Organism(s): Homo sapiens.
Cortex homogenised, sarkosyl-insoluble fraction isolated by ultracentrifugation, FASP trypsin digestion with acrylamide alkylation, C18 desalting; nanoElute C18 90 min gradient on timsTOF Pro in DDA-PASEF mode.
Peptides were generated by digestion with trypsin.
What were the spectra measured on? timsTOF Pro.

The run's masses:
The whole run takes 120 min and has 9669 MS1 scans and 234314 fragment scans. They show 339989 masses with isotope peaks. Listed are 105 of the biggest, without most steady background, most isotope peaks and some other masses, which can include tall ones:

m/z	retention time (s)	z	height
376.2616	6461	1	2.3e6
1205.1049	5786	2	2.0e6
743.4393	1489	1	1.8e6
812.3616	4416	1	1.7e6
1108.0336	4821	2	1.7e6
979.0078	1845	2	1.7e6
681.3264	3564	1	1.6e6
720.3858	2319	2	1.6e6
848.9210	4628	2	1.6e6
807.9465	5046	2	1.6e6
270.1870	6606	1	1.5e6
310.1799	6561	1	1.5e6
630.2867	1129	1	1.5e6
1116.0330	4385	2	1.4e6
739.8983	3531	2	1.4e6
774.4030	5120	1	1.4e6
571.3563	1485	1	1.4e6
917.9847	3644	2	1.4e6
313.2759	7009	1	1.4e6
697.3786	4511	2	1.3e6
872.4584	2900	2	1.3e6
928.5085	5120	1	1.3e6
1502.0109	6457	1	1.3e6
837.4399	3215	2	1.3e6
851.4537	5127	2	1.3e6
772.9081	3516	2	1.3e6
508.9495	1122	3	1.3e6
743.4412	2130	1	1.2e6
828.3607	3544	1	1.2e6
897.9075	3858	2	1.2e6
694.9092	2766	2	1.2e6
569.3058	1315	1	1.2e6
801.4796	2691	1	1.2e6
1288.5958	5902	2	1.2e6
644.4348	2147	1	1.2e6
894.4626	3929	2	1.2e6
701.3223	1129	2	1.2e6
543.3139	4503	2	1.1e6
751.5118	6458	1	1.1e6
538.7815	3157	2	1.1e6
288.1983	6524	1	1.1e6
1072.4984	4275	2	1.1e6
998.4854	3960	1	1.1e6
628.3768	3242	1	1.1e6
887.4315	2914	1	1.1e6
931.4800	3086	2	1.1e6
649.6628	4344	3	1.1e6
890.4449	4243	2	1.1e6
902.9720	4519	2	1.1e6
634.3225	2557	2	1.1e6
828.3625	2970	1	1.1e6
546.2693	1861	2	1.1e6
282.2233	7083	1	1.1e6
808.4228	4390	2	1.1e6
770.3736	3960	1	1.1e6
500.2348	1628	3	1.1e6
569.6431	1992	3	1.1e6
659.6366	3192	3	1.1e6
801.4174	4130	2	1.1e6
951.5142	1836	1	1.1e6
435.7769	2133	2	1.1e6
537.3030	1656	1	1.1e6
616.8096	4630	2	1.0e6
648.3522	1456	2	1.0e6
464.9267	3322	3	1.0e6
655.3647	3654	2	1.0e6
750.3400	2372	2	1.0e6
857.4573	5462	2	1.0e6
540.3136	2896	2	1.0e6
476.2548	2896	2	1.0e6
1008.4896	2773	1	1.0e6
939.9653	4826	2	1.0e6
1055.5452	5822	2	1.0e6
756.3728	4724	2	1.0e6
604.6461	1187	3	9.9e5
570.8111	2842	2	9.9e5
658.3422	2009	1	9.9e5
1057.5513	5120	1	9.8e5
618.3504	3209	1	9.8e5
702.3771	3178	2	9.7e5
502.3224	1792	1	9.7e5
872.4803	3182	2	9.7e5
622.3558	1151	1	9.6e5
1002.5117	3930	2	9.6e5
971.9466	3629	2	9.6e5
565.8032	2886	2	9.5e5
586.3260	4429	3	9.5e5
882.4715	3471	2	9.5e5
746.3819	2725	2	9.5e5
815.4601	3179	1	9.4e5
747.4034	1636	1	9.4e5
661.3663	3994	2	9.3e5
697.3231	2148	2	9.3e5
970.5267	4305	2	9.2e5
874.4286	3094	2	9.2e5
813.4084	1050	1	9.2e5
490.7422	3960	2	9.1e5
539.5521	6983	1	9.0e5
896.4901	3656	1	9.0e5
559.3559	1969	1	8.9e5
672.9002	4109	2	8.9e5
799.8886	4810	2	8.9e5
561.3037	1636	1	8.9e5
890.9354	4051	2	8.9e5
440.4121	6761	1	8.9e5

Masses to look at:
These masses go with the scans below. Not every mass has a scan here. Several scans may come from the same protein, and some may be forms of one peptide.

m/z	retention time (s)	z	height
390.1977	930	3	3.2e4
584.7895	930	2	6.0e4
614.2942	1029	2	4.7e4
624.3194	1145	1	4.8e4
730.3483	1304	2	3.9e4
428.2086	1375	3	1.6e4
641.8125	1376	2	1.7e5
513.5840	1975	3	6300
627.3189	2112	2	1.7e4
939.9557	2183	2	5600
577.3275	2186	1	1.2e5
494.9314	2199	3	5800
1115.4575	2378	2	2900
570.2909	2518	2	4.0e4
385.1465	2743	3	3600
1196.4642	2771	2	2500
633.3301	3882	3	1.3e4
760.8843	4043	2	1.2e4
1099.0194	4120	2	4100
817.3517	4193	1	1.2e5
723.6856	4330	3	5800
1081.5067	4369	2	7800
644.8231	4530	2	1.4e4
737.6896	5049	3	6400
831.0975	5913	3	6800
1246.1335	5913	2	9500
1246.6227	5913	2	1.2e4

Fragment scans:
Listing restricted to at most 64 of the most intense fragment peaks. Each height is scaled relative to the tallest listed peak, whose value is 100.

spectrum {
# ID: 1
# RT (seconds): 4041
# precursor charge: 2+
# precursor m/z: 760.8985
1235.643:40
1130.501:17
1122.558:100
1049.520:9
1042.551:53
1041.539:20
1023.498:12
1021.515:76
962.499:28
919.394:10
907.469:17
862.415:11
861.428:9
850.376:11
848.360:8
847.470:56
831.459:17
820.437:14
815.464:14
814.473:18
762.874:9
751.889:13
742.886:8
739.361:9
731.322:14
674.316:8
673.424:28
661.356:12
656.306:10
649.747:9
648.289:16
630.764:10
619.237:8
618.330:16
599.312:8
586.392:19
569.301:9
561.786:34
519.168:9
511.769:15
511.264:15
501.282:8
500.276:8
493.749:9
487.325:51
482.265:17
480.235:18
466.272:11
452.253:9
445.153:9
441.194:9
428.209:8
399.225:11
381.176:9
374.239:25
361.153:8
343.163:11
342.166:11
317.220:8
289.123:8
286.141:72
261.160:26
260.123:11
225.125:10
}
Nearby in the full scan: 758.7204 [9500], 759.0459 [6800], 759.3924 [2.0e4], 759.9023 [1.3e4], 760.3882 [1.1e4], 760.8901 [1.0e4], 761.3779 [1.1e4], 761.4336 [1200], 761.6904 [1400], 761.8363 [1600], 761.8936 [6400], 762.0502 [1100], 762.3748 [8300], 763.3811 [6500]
Peak identities: 261.16 (y2), 286.14 (b3), 361.15 (int. C[+71.0371]SV), 374.24 (y3), 399.23 (b4), 482.27 (b5-H2O), 487.33 (y4), 500.28 (b5), 511.26 (y8^2), 511.77 (y8^2 M+1), 561.79 (y9^2), 586.39 (y5), 618.33 (y10^2), 656.31 (b6-H2O), 673.42 (y6), 674.32 (b6), 751.89 (p-H2O^2), 847.47 (y7), 848.36 (b7), 1021.52 (y8), 1122.56 (y9), 1235.64 (y10)
Hits: {"DGLLTC[+71.0371]C[+71.0371]SVLINK": "almost certain, 99%"}

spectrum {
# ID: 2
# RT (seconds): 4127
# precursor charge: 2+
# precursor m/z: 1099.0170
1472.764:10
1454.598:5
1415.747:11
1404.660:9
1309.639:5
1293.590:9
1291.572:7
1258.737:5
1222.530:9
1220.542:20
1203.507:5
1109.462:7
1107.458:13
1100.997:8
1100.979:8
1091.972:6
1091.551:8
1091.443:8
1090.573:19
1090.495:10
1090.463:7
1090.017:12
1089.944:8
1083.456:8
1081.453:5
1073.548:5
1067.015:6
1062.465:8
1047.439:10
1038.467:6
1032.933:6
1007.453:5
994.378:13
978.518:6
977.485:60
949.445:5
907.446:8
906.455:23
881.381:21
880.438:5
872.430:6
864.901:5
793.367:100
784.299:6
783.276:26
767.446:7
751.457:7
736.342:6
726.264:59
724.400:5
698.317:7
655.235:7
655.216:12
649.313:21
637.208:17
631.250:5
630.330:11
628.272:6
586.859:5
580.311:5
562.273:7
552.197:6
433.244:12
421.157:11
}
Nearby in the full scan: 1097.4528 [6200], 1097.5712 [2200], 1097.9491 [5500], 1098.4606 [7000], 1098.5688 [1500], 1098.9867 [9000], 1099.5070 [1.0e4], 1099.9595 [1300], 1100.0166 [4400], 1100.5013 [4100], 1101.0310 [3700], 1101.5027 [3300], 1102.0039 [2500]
Peak identities: 433.24 (y4), 562.27 (y5), 637.21 (b5-H2O), 649.31 (y6), 655.22 (b5), 726.26 (b6), 736.34 (y7), 783.28 (b7), 793.37 (y8), 872.43 (y18-NH3^2), 906.46 (y9), 977.49 (y10), 994.38 (b9), 1073.55 (y11-NH3), 1090.02 (p-H2O^2), 1090.50 (p-NH3^2), 1090.57 (y11), 1107.46 (b10), 1203.51 (b11-NH3), 1220.54 (b11), 1291.57 (b12), 1404.66 (b13)
Hits: {"[+27.9949]-SFC[+71.0371]SMAGPNLIAIGSSESAQK": "more likely than not, 80%"}

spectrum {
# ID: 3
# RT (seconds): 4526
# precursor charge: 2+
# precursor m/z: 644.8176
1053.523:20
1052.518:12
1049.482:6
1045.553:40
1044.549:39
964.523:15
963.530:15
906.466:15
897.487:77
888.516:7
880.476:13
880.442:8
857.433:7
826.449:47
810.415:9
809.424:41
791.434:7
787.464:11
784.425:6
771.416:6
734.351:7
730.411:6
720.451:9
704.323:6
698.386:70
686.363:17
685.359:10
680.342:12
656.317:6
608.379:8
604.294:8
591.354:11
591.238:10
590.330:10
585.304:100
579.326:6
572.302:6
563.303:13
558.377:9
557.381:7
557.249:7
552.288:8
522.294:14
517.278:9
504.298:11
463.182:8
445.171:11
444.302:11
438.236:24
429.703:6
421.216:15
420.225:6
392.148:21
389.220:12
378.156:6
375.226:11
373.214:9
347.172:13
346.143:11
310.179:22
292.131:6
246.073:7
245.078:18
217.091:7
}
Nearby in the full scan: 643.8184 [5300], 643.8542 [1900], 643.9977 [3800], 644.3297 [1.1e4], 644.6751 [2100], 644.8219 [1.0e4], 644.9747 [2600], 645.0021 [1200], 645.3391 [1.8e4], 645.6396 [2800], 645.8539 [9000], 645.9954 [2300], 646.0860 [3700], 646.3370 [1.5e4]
Peak identities: 245.08 (b2), 292.13 (int. QY), 310.18 (y2), 347.17 (int. FAQ), 389.22 (int. QLF), 392.15 (b3), 420.23 (y3-H2O), 421.22 (y3-NH3), 438.24 (y3), 445.17 (b4-H2O), 463.18 (b4), 517.28 (int. QLFQ), 585.30 (y4), 591.24 (b5), 698.39 (y5), 704.32 (b6), 809.42 (y6-NH3), 826.45 (y6), 880.44 (y7-NH3), 897.49 (y7), 1044.55 (y8), 1045.55 (y8 M+1)
Hits: {"DEFAQLFQYK": "almost certain, 99%"}

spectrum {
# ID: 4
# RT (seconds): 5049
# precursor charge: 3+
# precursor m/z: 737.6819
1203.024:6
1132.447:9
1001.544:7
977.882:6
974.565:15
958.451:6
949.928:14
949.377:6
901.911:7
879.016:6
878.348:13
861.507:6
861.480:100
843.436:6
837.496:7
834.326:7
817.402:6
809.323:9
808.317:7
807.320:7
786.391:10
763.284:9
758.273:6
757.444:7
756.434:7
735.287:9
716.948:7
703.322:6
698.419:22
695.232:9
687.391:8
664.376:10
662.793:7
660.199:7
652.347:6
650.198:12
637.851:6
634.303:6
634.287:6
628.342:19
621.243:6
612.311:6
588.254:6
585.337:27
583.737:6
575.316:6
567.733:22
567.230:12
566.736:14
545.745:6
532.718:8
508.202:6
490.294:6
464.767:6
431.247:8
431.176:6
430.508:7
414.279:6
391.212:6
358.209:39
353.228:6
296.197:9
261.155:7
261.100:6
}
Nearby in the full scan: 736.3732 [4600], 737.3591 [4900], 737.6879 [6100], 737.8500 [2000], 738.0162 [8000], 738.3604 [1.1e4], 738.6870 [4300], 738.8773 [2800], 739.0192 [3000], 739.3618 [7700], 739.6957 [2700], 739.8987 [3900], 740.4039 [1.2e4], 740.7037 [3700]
Peak identities: 261.16 (y2), 296.20 (b3-H2O), 358.21 (y3), 431.25 (y7^2), 585.34 (y5), 698.42 (y6), 807.32 (b7), 808.32 (b7 M+1), 861.48 (y7), 878.35 (b8), 949.38 (b9), 974.57 (y8)
Hits: {"LTVPDDIAANC[+71.0371]IYLNIPNK + an iron(III) ion in place of three protons (+52.911 Da) (site open)": "highly likely, 90%"}

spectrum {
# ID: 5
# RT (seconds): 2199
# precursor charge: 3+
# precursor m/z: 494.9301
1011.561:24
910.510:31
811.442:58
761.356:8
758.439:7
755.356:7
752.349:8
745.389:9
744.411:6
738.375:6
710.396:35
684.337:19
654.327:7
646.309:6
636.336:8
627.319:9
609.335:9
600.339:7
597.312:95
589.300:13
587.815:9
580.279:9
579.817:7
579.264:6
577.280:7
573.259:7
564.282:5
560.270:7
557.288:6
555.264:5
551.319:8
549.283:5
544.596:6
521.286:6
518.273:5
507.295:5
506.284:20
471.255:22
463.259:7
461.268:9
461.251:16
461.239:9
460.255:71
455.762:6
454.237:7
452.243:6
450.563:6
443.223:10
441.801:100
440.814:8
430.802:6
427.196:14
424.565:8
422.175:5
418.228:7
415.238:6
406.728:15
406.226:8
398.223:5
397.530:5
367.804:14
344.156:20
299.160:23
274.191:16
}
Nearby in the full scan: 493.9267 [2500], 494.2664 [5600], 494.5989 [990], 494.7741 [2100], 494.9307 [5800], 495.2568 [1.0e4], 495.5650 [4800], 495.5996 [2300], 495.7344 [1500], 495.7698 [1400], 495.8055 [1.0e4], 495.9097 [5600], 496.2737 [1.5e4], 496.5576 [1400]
Peak identities: 274.19 (y2), 299.16 (y5^2), 406.23 (y7^2), 424.57 (y11^3), 443.22 (y4-NH3), 452.24 (y12^3), 455.76 (y8^2), 460.26 (y4), 461.24 (int. PYTV), 506.28 (y9^2), 555.26 (b6-H2O), 580.28 (y5-NH3), 587.82 (y10^2), 597.31 (y5), 636.34 (y11^2), 654.33 (b7-H2O), 710.40 (y6), 811.44 (y7), 910.51 (y8), 1011.56 (y9)
Hits: {"AGT[-18.0106]PYTVTLHGEVR": "highly likely, 85%"}

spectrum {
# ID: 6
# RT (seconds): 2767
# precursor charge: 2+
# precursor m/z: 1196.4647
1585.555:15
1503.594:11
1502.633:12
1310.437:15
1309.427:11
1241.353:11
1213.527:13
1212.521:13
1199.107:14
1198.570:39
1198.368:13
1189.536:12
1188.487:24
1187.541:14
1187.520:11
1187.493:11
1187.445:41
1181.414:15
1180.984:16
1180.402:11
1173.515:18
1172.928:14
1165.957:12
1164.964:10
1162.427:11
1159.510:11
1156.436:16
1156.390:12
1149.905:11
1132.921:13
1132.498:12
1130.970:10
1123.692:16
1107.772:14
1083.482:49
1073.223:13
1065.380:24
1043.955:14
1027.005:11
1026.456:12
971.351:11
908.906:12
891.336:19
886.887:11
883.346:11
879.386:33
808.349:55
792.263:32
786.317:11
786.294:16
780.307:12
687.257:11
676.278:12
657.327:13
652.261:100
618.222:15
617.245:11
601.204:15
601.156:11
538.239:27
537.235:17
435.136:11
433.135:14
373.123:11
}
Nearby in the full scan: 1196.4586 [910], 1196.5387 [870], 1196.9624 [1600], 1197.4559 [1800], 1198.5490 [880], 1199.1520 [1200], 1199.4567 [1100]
Peak identities: 433.14 (b3), 537.24 (y4), 618.22 (b5), 652.26 (y5), 792.26 (b6), 808.35 (y7), 879.39 (y8), 891.34 (b7), 1026.46 (y9), 1065.38 (b8), 1083.48 (y10), 1180.40 (b9), 1181.41 (b9 M+1), 1187.45 (p-H2O^2), 1212.52 (y11), 1213.53 (y11 M+1)
Hits: {"C[+71.0371]EEGQC[+71.0371]VC[+71.0371]DEGFAGVDC[+71.0371]SEK": "almost certain, 99%"}

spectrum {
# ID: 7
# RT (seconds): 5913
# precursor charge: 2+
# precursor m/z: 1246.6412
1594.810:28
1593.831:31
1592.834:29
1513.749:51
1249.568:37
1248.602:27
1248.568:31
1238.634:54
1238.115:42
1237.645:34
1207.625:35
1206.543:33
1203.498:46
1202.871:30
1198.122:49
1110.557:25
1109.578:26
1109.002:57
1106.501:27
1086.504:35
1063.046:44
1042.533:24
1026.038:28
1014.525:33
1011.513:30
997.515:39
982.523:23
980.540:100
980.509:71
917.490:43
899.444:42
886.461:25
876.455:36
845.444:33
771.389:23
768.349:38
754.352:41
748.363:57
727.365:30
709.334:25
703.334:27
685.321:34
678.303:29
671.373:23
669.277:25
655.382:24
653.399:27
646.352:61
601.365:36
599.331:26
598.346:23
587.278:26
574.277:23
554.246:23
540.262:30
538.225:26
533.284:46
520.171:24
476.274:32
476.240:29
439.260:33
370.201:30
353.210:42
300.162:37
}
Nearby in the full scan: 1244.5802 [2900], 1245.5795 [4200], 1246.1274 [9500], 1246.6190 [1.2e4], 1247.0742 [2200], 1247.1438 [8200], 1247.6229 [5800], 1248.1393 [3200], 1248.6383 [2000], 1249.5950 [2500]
Peak identities: 598.35 (y4), 685.32 (b7), 727.37 (y5), 768.35 (b8-H2O), 899.44 (b9), 980.51 (y8), 1109.58 (y9), 1110.56 (y19-H2O^2), 1237.65 (p-NH3^2), 1592.83 (y13), 1593.83 (y13 M+1)
Hits: {"VPGDQTSTIIQELEPGVEYFIR picked at isotope +1": "about even, 45%", "VPGDQTSTIIQ[+0.9840]ELEPGVEYFIR": "less likely, 10%"}
A deamidated peptide is hard to tell from a heavier isotope of the unmodified one.

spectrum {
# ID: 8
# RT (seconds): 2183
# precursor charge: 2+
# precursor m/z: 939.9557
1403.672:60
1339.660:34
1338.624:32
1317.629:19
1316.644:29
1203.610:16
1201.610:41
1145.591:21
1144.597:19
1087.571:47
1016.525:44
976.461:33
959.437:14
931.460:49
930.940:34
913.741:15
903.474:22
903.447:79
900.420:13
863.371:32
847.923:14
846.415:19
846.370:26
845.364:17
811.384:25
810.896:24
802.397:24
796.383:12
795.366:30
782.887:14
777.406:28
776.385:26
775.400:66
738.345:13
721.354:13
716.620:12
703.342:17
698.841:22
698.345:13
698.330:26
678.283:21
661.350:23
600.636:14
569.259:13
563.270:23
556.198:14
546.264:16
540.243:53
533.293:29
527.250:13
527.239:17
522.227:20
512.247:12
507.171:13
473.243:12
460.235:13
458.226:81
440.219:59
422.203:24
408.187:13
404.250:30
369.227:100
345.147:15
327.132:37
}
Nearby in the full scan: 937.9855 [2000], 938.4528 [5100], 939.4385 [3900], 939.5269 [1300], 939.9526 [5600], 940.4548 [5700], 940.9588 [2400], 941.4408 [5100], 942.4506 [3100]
Peak identities: 404.25 (y4), 458.23 (b5-H2O), 533.29 (y5), 563.27 (b6), 661.35 (y6), 678.28 (b7), 775.40 (y7), 802.40 (y16^2), 845.36 (b10-H2O), 863.37 (b10), 903.45 (y8), 930.94 (p-H2O^2), 959.44 (b11-NH3), 976.46 (b11), 1016.53 (y9), 1087.57 (y10), 1144.60 (y11), 1145.59 (y11 M+1), 1201.61 (y12), 1316.64 (y13), 1403.67 (y14)
Hits: {"SSTSLSN[+0.9840]GGAIQNQESGIK": "almost certain, 99%"}

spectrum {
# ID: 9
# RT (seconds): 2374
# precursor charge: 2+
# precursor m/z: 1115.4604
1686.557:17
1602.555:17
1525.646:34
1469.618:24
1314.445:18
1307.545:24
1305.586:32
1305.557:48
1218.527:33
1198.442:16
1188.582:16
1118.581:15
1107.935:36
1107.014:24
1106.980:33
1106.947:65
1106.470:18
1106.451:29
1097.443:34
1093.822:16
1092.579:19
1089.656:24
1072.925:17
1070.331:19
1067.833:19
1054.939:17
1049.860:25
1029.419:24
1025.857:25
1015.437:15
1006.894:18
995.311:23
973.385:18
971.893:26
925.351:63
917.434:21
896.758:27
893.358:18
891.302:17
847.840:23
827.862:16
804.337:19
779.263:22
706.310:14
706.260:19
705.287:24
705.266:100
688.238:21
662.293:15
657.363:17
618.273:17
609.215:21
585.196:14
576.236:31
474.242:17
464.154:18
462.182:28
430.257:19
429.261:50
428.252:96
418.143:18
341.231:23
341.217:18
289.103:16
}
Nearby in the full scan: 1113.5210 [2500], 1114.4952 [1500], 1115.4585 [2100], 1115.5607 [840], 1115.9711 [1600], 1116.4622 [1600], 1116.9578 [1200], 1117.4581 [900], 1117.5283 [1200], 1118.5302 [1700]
Peak identities: 341.22 (y3), 428.25 (y4), 462.18 (b3), 688.24 (b5-NH3), 705.27 (b5), 917.43 (y8), 925.35 (b7), 971.89 (y17^2), 1015.44 (y9-NH3), 1106.45 (p-H2O^2), 1106.95 (p-NH3^2), 1198.44 (b10), 1218.53 (y11), 1305.56 (y12), 1525.65 (y14), 1686.56 (b14-NH3)
Hits: {"C[+71.0371]IC[+71.0371]NEGYSGEDC[+71.0371]SEVSPPK": "almost certain, 99%"}

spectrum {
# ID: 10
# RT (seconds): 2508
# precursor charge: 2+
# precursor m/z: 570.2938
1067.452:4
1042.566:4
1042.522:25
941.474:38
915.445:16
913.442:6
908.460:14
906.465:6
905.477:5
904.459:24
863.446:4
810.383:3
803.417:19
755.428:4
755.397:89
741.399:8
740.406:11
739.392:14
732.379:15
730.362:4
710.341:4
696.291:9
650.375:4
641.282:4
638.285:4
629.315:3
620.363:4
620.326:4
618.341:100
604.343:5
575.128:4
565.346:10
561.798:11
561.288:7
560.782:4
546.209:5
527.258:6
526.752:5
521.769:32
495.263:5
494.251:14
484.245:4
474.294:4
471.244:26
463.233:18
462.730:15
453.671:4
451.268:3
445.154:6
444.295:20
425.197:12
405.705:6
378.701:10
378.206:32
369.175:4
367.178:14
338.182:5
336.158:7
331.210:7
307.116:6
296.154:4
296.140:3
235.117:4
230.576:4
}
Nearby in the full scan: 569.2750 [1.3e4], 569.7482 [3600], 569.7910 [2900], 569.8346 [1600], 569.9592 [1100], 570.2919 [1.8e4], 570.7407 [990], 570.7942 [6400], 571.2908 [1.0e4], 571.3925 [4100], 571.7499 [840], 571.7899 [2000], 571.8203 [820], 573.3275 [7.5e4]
Peak identities: 331.21 (y3), 367.18 (b3-H2O), 378.21 (y6^2), 425.20 (int. TWH), 444.30 (y4), 462.73 (y7-NH3^2), 463.23 (y7-NH3^2 M+1), 471.24 (y7^2), 521.77 (y8^2), 561.29 (p-H2O^2), 618.34 (y5), 696.29 (b5), 755.40 (y6), 908.46 (b7), 941.47 (y7), 1042.52 (y8)
Hits: {"PTWHC[+71.0371]IVGR": "almost certain, 99%"}

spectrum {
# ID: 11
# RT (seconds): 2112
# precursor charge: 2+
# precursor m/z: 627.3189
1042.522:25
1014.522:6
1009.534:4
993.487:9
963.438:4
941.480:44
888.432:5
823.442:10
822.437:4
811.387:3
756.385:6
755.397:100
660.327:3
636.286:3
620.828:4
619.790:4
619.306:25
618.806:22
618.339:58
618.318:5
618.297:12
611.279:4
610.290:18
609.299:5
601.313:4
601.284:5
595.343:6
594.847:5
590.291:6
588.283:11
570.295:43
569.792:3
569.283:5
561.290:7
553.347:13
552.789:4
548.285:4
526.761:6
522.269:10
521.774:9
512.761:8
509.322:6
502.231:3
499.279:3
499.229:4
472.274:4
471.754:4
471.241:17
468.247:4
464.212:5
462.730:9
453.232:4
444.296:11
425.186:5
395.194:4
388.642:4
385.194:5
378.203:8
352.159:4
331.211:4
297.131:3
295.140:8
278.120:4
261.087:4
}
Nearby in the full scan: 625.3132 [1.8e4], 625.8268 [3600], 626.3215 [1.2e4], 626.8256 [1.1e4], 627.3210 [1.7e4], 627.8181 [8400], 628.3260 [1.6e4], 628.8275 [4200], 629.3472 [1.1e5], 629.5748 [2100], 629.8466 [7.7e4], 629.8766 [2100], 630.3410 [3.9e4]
Relative to scan 10, this peptide measures about 114.05 Da heavier. Shared peaks include scan 10's y4, y5, y6, y6^2, y7, y7^2, y8 and y8^2.
Peak identities: 295.14 (b3-H2O), 331.21 (y3), 378.20 (y6^2), 444.30 (y4), 462.73 (y7-NH3^2), 471.24 (y7^2), 499.23 (b4), 512.76 (y8-H2O^2), 521.77 (y8^2), 561.29 (y9-H2O^2), 570.30 (y9^2), 601.31 (y5-NH3), 611.28 (int. WHC[+71.0371]I), 618.32 (p-H2O^2), 618.34 (y5), 618.81 (p-NH3^2), 619.31 (p-NH3^2 M+1), 636.29 (b5), 755.40 (y6), 941.48 (y7), 1042.52 (y8)
Hits: {"NPTWHC[+71.0371]IVGR": "almost certain, 99%"}

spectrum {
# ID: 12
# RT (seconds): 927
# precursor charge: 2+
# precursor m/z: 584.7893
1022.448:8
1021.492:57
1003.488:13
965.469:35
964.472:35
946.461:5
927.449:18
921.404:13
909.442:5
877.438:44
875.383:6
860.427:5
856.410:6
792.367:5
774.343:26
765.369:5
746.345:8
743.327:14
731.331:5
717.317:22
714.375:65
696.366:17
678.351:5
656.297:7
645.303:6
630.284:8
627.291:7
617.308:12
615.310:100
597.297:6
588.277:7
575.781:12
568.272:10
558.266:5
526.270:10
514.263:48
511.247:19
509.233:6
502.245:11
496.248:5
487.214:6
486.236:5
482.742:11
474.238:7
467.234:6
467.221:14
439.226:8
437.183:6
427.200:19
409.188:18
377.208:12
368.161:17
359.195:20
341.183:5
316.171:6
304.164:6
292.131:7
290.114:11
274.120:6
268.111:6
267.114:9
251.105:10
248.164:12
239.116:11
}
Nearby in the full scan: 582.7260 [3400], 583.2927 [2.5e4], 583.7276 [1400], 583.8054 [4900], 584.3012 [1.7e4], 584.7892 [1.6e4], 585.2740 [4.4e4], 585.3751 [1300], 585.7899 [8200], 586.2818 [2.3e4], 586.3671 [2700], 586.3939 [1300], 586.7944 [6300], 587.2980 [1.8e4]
Peak identities: 239.12 (int. TH), 248.16 (y2), 251.11 (int. SY), 274.12 (b3-H2O), 292.13 (b3), 359.20 (y3-H2O), 377.21 (y3), 437.18 (b4-H2O), 439.23 (y7^2), 467.22 (int. VTHE), 482.74 (y8^2), 496.25 (y4-H2O), 502.25 (y9-H2O^2), 511.25 (y9^2), 514.26 (y4), 575.78 (p-H2O^2), 597.30 (y5-H2O), 615.31 (y5), 696.37 (y6-H2O), 714.38 (y6), 774.34 (b7-H2O), 792.37 (b7), 860.43 (y7-NH3), 877.44 (y7), 921.40 (b8), 946.46 (y8-H2O), 964.47 (y8), 965.47 (y8 M+1), 1003.49 (y9-H2O), 1021.49 (y9), 1022.45 (b9)
Hits: {"FGSYVTHETK": "almost certain, 99%"}

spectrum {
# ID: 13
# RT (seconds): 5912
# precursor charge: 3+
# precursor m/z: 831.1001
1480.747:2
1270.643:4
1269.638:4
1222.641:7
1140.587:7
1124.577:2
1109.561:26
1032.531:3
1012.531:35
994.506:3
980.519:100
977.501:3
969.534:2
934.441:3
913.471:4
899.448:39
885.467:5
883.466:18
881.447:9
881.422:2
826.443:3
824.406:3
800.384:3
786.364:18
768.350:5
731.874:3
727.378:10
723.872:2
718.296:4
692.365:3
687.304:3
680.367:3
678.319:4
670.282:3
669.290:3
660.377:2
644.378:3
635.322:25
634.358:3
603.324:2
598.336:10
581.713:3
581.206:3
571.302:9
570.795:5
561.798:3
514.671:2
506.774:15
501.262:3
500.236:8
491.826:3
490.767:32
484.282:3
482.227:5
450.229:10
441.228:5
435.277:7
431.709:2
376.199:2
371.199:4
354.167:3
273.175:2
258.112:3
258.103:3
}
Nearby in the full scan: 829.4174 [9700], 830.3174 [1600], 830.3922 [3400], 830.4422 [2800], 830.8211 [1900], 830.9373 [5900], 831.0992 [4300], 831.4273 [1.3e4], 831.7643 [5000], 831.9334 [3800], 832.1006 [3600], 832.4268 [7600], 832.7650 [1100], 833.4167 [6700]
Peak identities: 490.77 (y8^2), 500.24 (int. QELE), 598.34 (y4), 727.38 (y5), 768.35 (b8-H2O), 786.36 (b8), 826.44 (y6), 883.47 (y7), 899.45 (b9), 980.52 (y8), 1012.53 (b10), 1109.56 (y9), 1140.59 (b11), 1222.64 (y10), 1269.64 (b12), 1270.64 (b12 M+1)
Hits: {"VPGDQTSTIIQELEPGVEYFIR": "almost certain, 98%"}

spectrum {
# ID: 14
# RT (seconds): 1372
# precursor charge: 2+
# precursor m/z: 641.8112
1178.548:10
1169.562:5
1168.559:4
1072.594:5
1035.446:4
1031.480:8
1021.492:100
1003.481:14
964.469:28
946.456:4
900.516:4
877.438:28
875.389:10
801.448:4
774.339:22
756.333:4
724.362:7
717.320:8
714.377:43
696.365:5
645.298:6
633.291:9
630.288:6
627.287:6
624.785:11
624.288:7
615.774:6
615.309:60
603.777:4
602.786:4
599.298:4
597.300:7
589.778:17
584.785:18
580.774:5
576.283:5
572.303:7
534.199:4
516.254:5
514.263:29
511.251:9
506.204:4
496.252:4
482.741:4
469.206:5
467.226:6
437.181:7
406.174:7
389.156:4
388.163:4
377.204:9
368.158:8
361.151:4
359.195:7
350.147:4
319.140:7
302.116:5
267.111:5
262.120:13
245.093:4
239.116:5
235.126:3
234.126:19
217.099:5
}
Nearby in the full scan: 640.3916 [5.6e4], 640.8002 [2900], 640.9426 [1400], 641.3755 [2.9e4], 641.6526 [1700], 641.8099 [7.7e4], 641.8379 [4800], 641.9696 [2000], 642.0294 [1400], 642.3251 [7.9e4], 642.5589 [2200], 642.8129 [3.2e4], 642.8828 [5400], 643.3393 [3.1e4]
Compared with scan 12, the neutral mass is about 114.04 Da heavier. Shared peaks include scan 12's y4, y5, y6, y7, y8, y8^2, y9 and y9^2. Shifted by that mass: that scan's b3 to 406.17 (b4 here), b8 to 1035.45 (b9 here).
Peak identities: 234.13 (a2), 239.12 (int. TH), 245.09 (b2-NH3), 262.12 (b2), 267.11 (int. HE), 302.12 (b3-NH3), 319.14 (b3), 350.15 (int. THE-H2O), 359.20 (y3-H2O), 368.16 (int. THE), 377.20 (y3), 388.16 (b4-H2O), 406.17 (b4), 467.23 (int. VTHE), 469.21 (int. THET), 482.74 (y8^2), 496.25 (y4-H2O), 511.25 (y9^2), 514.26 (y4), 584.79 (y10^2), 597.30 (y5-H2O), 615.31 (y5), 633.29 (p-NH3^2), 696.37 (y6-H2O), 714.38 (y6), 877.44 (y7), 946.46 (y8-H2O), 964.47 (y8), 1003.48 (y9-H2O), 1021.49 (y9), 1035.45 (b9), 1168.56 (y10), 1169.56 (y10 M+1)
Hits: {"NFGSYVTHETK": "almost certain, 99%"}

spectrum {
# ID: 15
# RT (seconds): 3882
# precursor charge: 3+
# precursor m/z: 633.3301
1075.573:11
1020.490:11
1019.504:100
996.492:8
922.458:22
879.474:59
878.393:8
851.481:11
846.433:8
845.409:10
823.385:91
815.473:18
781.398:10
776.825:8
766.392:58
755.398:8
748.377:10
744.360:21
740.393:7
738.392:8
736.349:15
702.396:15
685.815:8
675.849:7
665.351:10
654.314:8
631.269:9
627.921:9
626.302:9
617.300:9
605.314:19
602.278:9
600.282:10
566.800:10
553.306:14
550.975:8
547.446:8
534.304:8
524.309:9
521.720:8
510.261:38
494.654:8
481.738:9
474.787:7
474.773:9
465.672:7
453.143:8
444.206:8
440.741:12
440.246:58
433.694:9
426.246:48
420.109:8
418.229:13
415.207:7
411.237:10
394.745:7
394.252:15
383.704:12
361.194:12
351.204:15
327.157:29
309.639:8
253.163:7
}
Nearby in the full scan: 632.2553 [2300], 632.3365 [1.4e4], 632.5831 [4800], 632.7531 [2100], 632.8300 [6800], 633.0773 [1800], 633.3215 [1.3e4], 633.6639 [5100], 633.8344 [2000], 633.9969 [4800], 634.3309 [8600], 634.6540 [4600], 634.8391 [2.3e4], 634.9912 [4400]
Peak identities: none
Hits: no peptide assigned

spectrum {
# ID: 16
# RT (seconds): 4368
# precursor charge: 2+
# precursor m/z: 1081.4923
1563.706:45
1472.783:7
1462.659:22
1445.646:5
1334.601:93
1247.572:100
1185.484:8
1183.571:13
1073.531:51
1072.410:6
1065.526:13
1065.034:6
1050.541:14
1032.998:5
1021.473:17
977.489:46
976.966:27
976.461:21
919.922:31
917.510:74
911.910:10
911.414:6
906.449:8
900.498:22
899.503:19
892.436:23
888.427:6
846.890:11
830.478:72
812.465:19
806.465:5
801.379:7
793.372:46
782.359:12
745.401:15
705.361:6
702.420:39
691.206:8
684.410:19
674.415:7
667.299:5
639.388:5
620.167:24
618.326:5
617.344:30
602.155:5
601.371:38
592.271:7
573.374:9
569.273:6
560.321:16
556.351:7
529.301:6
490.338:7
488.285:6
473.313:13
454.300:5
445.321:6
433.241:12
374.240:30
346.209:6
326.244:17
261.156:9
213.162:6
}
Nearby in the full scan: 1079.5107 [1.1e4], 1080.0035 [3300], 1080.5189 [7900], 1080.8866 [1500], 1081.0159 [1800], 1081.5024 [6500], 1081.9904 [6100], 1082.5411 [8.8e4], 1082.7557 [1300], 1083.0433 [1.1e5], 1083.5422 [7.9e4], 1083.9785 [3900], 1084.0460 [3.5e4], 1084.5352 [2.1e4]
Peak identities: 346.21 (y3), 433.24 (y4), 602.16 (b5-H2O), 620.17 (b5), 691.21 (b6), 793.37 (y8), 888.43 (y9-H2O), 906.45 (y9), 977.49 (y10), 1072.41 (b10), 1073.53 (y11-NH3), 1185.48 (b11)
Hits: {"SFC[+47.9847]SM[+15.9949]AGPNLIAIGSSESAQK": "less likely, 35%"}

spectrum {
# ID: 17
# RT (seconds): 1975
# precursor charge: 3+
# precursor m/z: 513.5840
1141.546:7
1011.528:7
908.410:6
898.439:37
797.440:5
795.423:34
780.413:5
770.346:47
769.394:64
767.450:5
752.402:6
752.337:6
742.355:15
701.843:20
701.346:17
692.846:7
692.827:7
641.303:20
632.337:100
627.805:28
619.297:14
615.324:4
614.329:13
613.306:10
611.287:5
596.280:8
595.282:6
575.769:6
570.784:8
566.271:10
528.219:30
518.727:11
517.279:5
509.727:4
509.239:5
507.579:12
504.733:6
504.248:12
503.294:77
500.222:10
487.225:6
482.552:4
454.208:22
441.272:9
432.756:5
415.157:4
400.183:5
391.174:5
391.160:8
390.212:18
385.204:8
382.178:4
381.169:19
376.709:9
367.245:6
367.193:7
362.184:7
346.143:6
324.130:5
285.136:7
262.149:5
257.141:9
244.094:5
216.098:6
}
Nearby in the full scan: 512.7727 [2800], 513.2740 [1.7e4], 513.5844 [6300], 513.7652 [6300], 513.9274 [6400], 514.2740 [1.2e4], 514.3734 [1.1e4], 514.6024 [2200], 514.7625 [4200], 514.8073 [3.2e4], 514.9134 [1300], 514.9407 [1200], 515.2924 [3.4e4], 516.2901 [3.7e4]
Peak identities: 216.10 (int. QS), 244.09 (int. NE), 257.14 (a2), 262.15 (y2), 285.14 (b2), 381.17 (b3-H2O), 385.20 (y6^2), 390.21 (y3), 391.16 (int. FNE), 454.21 (b7^2), 500.22 (a4), 503.29 (y4), 504.25 (int. FNEL), 507.58 (p-H2O^3), 509.24 (int. ELEH), 509.73 (b8-H2O^2), 518.73 (b8^2), 528.22 (b4), 566.27 (b9-H2O^2), 570.78 (y9^2), 613.31 (a5), 614.33 (y5-H2O), 619.30 (y10-NH3^2), 627.81 (y10^2), 632.34 (y5), 641.30 (b5), 692.83 (y11-NH3^2), 701.35 (y11^2), 701.84 (y11^2 M+1), 742.36 (a6), 752.34 (b6-H2O), 769.39 (y6), 770.35 (b6), 898.44 (y7), 1011.53 (y8)
Hits: {"HFNELEHELQSR": "almost certain, 99%"}

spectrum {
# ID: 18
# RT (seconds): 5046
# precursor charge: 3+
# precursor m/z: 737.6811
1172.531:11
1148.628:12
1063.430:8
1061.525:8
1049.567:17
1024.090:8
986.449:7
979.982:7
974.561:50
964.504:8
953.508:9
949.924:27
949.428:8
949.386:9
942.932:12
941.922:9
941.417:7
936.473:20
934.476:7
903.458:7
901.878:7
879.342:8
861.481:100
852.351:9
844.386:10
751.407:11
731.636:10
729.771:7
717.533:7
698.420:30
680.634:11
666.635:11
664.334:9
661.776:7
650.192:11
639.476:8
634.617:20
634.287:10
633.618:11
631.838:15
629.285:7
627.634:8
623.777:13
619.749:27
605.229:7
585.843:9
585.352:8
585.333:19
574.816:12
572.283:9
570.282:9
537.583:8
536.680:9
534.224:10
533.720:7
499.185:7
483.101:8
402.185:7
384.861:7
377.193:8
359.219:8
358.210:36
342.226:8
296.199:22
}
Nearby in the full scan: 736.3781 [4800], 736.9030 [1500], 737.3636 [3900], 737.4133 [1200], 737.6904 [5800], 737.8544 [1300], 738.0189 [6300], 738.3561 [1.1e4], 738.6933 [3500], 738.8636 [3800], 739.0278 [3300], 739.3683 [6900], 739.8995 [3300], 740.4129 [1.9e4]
Peak identities: 296.20 (b3-H2O), 358.21 (y3), 574.82 (y9^2), 585.33 (y5), 631.84 (y10^2), 698.42 (y6), 861.48 (y7), 949.39 (b9), 949.43 (y16^2), 974.56 (y8), 1063.43 (b10), 1148.63 (y9)
Hits: {"LTVPDDIAANC[+71.0371]IYLNIPNK, carrying an iron(III) ion in place of three protons (+52.911 Da) at an undetermined site": "about even, 40%"}

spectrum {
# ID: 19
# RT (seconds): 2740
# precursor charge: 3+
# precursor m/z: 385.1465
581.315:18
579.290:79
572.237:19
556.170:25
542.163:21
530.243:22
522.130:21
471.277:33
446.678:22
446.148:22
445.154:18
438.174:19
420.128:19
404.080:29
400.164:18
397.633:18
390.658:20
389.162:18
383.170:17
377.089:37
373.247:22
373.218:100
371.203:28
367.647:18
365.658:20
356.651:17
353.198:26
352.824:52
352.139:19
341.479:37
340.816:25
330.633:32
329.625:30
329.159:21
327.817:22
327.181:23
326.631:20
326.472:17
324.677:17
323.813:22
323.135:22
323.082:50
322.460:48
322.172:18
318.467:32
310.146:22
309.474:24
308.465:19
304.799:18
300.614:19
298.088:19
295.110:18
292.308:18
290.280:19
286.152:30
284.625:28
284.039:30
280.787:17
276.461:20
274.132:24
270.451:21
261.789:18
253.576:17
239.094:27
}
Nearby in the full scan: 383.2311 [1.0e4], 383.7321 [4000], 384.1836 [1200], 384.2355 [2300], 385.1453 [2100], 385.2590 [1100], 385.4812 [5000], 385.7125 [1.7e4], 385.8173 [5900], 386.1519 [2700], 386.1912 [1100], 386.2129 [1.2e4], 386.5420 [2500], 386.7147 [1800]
Peak identities: none
Hits: none found

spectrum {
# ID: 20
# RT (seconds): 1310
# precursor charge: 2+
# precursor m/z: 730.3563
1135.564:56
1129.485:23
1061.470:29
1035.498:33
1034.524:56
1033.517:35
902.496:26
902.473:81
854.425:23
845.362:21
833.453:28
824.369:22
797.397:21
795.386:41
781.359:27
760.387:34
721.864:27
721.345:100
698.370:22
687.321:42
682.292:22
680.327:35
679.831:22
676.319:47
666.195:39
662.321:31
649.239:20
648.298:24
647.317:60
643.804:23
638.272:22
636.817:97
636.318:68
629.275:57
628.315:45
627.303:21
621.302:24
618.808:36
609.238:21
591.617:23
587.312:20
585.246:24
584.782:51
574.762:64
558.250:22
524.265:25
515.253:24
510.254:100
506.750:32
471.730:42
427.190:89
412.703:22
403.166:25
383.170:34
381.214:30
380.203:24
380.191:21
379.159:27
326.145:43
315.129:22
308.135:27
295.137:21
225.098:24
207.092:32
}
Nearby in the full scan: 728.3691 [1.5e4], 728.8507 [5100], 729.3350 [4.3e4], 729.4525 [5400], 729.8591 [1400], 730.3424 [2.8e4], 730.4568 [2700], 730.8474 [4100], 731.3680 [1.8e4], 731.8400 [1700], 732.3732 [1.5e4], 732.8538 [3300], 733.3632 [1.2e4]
Peak identities: 225.10 (int. SH), 308.14 (b3-H2O), 326.15 (b3), 380.19 (int. IHE), 381.21 (y3), 427.19 (b4), 510.25 (y4), 574.76 (b11-H2O^2), 627.30 (y11-H2O^2), 629.28 (b6), 636.32 (y11^2), 636.82 (y11^2 M+1), 647.32 (y5), 648.30 (b12-H2O^2), 679.83 (y12^2), 680.33 (y12^2 M+1), 682.29 (b7-H2O), 721.35 (p-H2O^2), 760.39 (y6), 795.39 (b8-H2O), 902.47 (y8), 1033.52 (y9), 1061.47 (b10-H2O)
Hits: {"TSHTMAAIHESFK": "almost certain, 99%"}

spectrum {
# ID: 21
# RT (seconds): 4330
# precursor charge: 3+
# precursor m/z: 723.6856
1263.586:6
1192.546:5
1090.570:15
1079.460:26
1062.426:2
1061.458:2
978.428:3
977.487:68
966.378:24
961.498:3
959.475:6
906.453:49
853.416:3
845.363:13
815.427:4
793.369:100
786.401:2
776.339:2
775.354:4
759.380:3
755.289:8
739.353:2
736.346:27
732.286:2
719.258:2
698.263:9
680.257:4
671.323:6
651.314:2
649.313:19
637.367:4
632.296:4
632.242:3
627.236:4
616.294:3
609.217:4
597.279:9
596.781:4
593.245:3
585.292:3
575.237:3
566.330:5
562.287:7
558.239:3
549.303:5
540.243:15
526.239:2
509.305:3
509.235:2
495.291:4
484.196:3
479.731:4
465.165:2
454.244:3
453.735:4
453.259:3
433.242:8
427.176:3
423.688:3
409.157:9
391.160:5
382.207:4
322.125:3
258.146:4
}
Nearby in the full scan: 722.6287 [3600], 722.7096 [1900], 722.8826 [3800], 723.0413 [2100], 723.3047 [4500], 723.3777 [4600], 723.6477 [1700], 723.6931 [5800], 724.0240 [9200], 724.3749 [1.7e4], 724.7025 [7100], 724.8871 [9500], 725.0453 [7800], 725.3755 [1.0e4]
Peak identities: 258.15 (y2-NH3), 322.13 (int. FC[+71.0371]), 382.21 (int. GPNL), 409.16 (b3), 433.24 (y4), 453.74 (y9^2), 509.31 (int. PNLIA), 562.29 (y5), 609.22 (b5-H2O), 627.24 (b5), 632.30 (y6-NH3), 649.31 (y6), 680.26 (b6-H2O), 698.26 (b6), 736.35 (y7), 755.29 (b7), 775.35 (y8-H2O), 776.34 (y8-NH3), 793.37 (y8), 906.45 (y9), 959.48 (y10-H2O), 966.38 (b9), 977.49 (y10), 1061.46 (b10-H2O), 1062.43 (b10-NH3), 1079.46 (b10), 1090.57 (y11), 1192.55 (b11), 1263.59 (b12)
Hits: {"SFC[+71.0371]SMAGPNLIAIGSSESAQK": "almost certain, 99%"}

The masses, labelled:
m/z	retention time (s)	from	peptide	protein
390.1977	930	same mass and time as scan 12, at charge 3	FGSYVTHETK	DYNLL1 (or a close relative)
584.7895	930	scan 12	FGSYVTHETK	DYNLL1 (or a close relative)
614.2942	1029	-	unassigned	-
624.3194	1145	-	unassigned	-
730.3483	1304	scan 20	TSHTMAAIHESFK	ICA1
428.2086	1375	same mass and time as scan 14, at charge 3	NFGSYVTHETK	DYNLL1 (or a close relative)
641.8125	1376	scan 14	NFGSYVTHETK	DYNLL1 (or a close relative)
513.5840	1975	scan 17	HFNELEHELQSR	ATG9A
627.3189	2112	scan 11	NPTWHC[+71.0371]IVGR	DYNLL1 (or a close relative)
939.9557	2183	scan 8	SSTSLSN[+0.9840]GGAIQNQESGIK	CACNA1B
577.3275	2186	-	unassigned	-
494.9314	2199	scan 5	AGT[-18.0106]PYTVTLHGEVR	TNC
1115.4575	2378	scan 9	C[+71.0371]IC[+71.0371]NEGYSGEDC[+71.0371]SEVSPPK	TNC
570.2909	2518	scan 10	PTWHC[+71.0371]IVGR	DYNLL1 (or a close relative)
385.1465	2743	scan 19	unassigned	-
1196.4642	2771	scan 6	C[+71.0371]EEGQC[+71.0371]VC[+71.0371]DEGFAGVDC[+71.0371]SEK	TNC
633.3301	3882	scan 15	unassigned	-
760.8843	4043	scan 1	DGLLTC[+71.0371]C[+71.0371]SVLINK	DDAH1
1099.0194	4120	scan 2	[+27.9949]-SFC[+71.0371]SMAGPNLIAIGSSESAQK (uncertain)	DDAH1, if the peptide is right
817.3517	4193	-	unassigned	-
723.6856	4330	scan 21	SFC[+71.0371]SMAGPNLIAIGSSESAQK	DDAH1
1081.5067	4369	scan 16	SFC[+47.9847]SM[+15.9949]AGPNLIAIGSSESAQK (only a guess)	DDAH1, if the peptide is right
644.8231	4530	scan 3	DEFAQLFQYK	ATG9A
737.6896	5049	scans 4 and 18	LTVPDDIAANC[+71.0371]IYLNIPNK and an iron(III) ion in place of three protons (+52.911 Da), position not fixed by the fragments	DDAH1
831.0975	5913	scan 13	VPGDQTSTIIQELEPGVEYFIR	TNC
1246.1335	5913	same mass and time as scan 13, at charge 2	VPGDQTSTIIQELEPGVEYFIR	TNC
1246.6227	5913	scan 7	VPGDQTSTIIQELEPGVEYFIR picked at isotope +1 (only a guess)	TNC, if the peptide is right

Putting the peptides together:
- Scans 1, 4 and 21: 3 peptides of N(G),N(G)-dimethylarginine dimethylaminohydrolase 1 (DDAH1, O94760). These scans cover residues 176-196, 212-230 and 269-281 of its 285 residues. Scans 2, 16 and 18 may belong here too.
- Scans 3 and 17: 2 peptides of Autophagy-related protein 9A (ATG9A, Q7Z3C6). These scans cover residues 342-353 and 463-472 of its 839 residues.
- Scans 5, 6, 9 and 13: 4 peptides of Tenascin (TNC, P24821). These scans cover residues 356-375, 609-627, 670-691 and 1318-1331 of its 2201 residues. Scan 7 may belong here too.
- Scans 10, 11, 12 and 14: 4 peptides of Dynein light chain 1, cytoplasmic (DYNLL1, P63167). These scans cover residues 51-71 of its 89 residues. Each could also come from a close relative.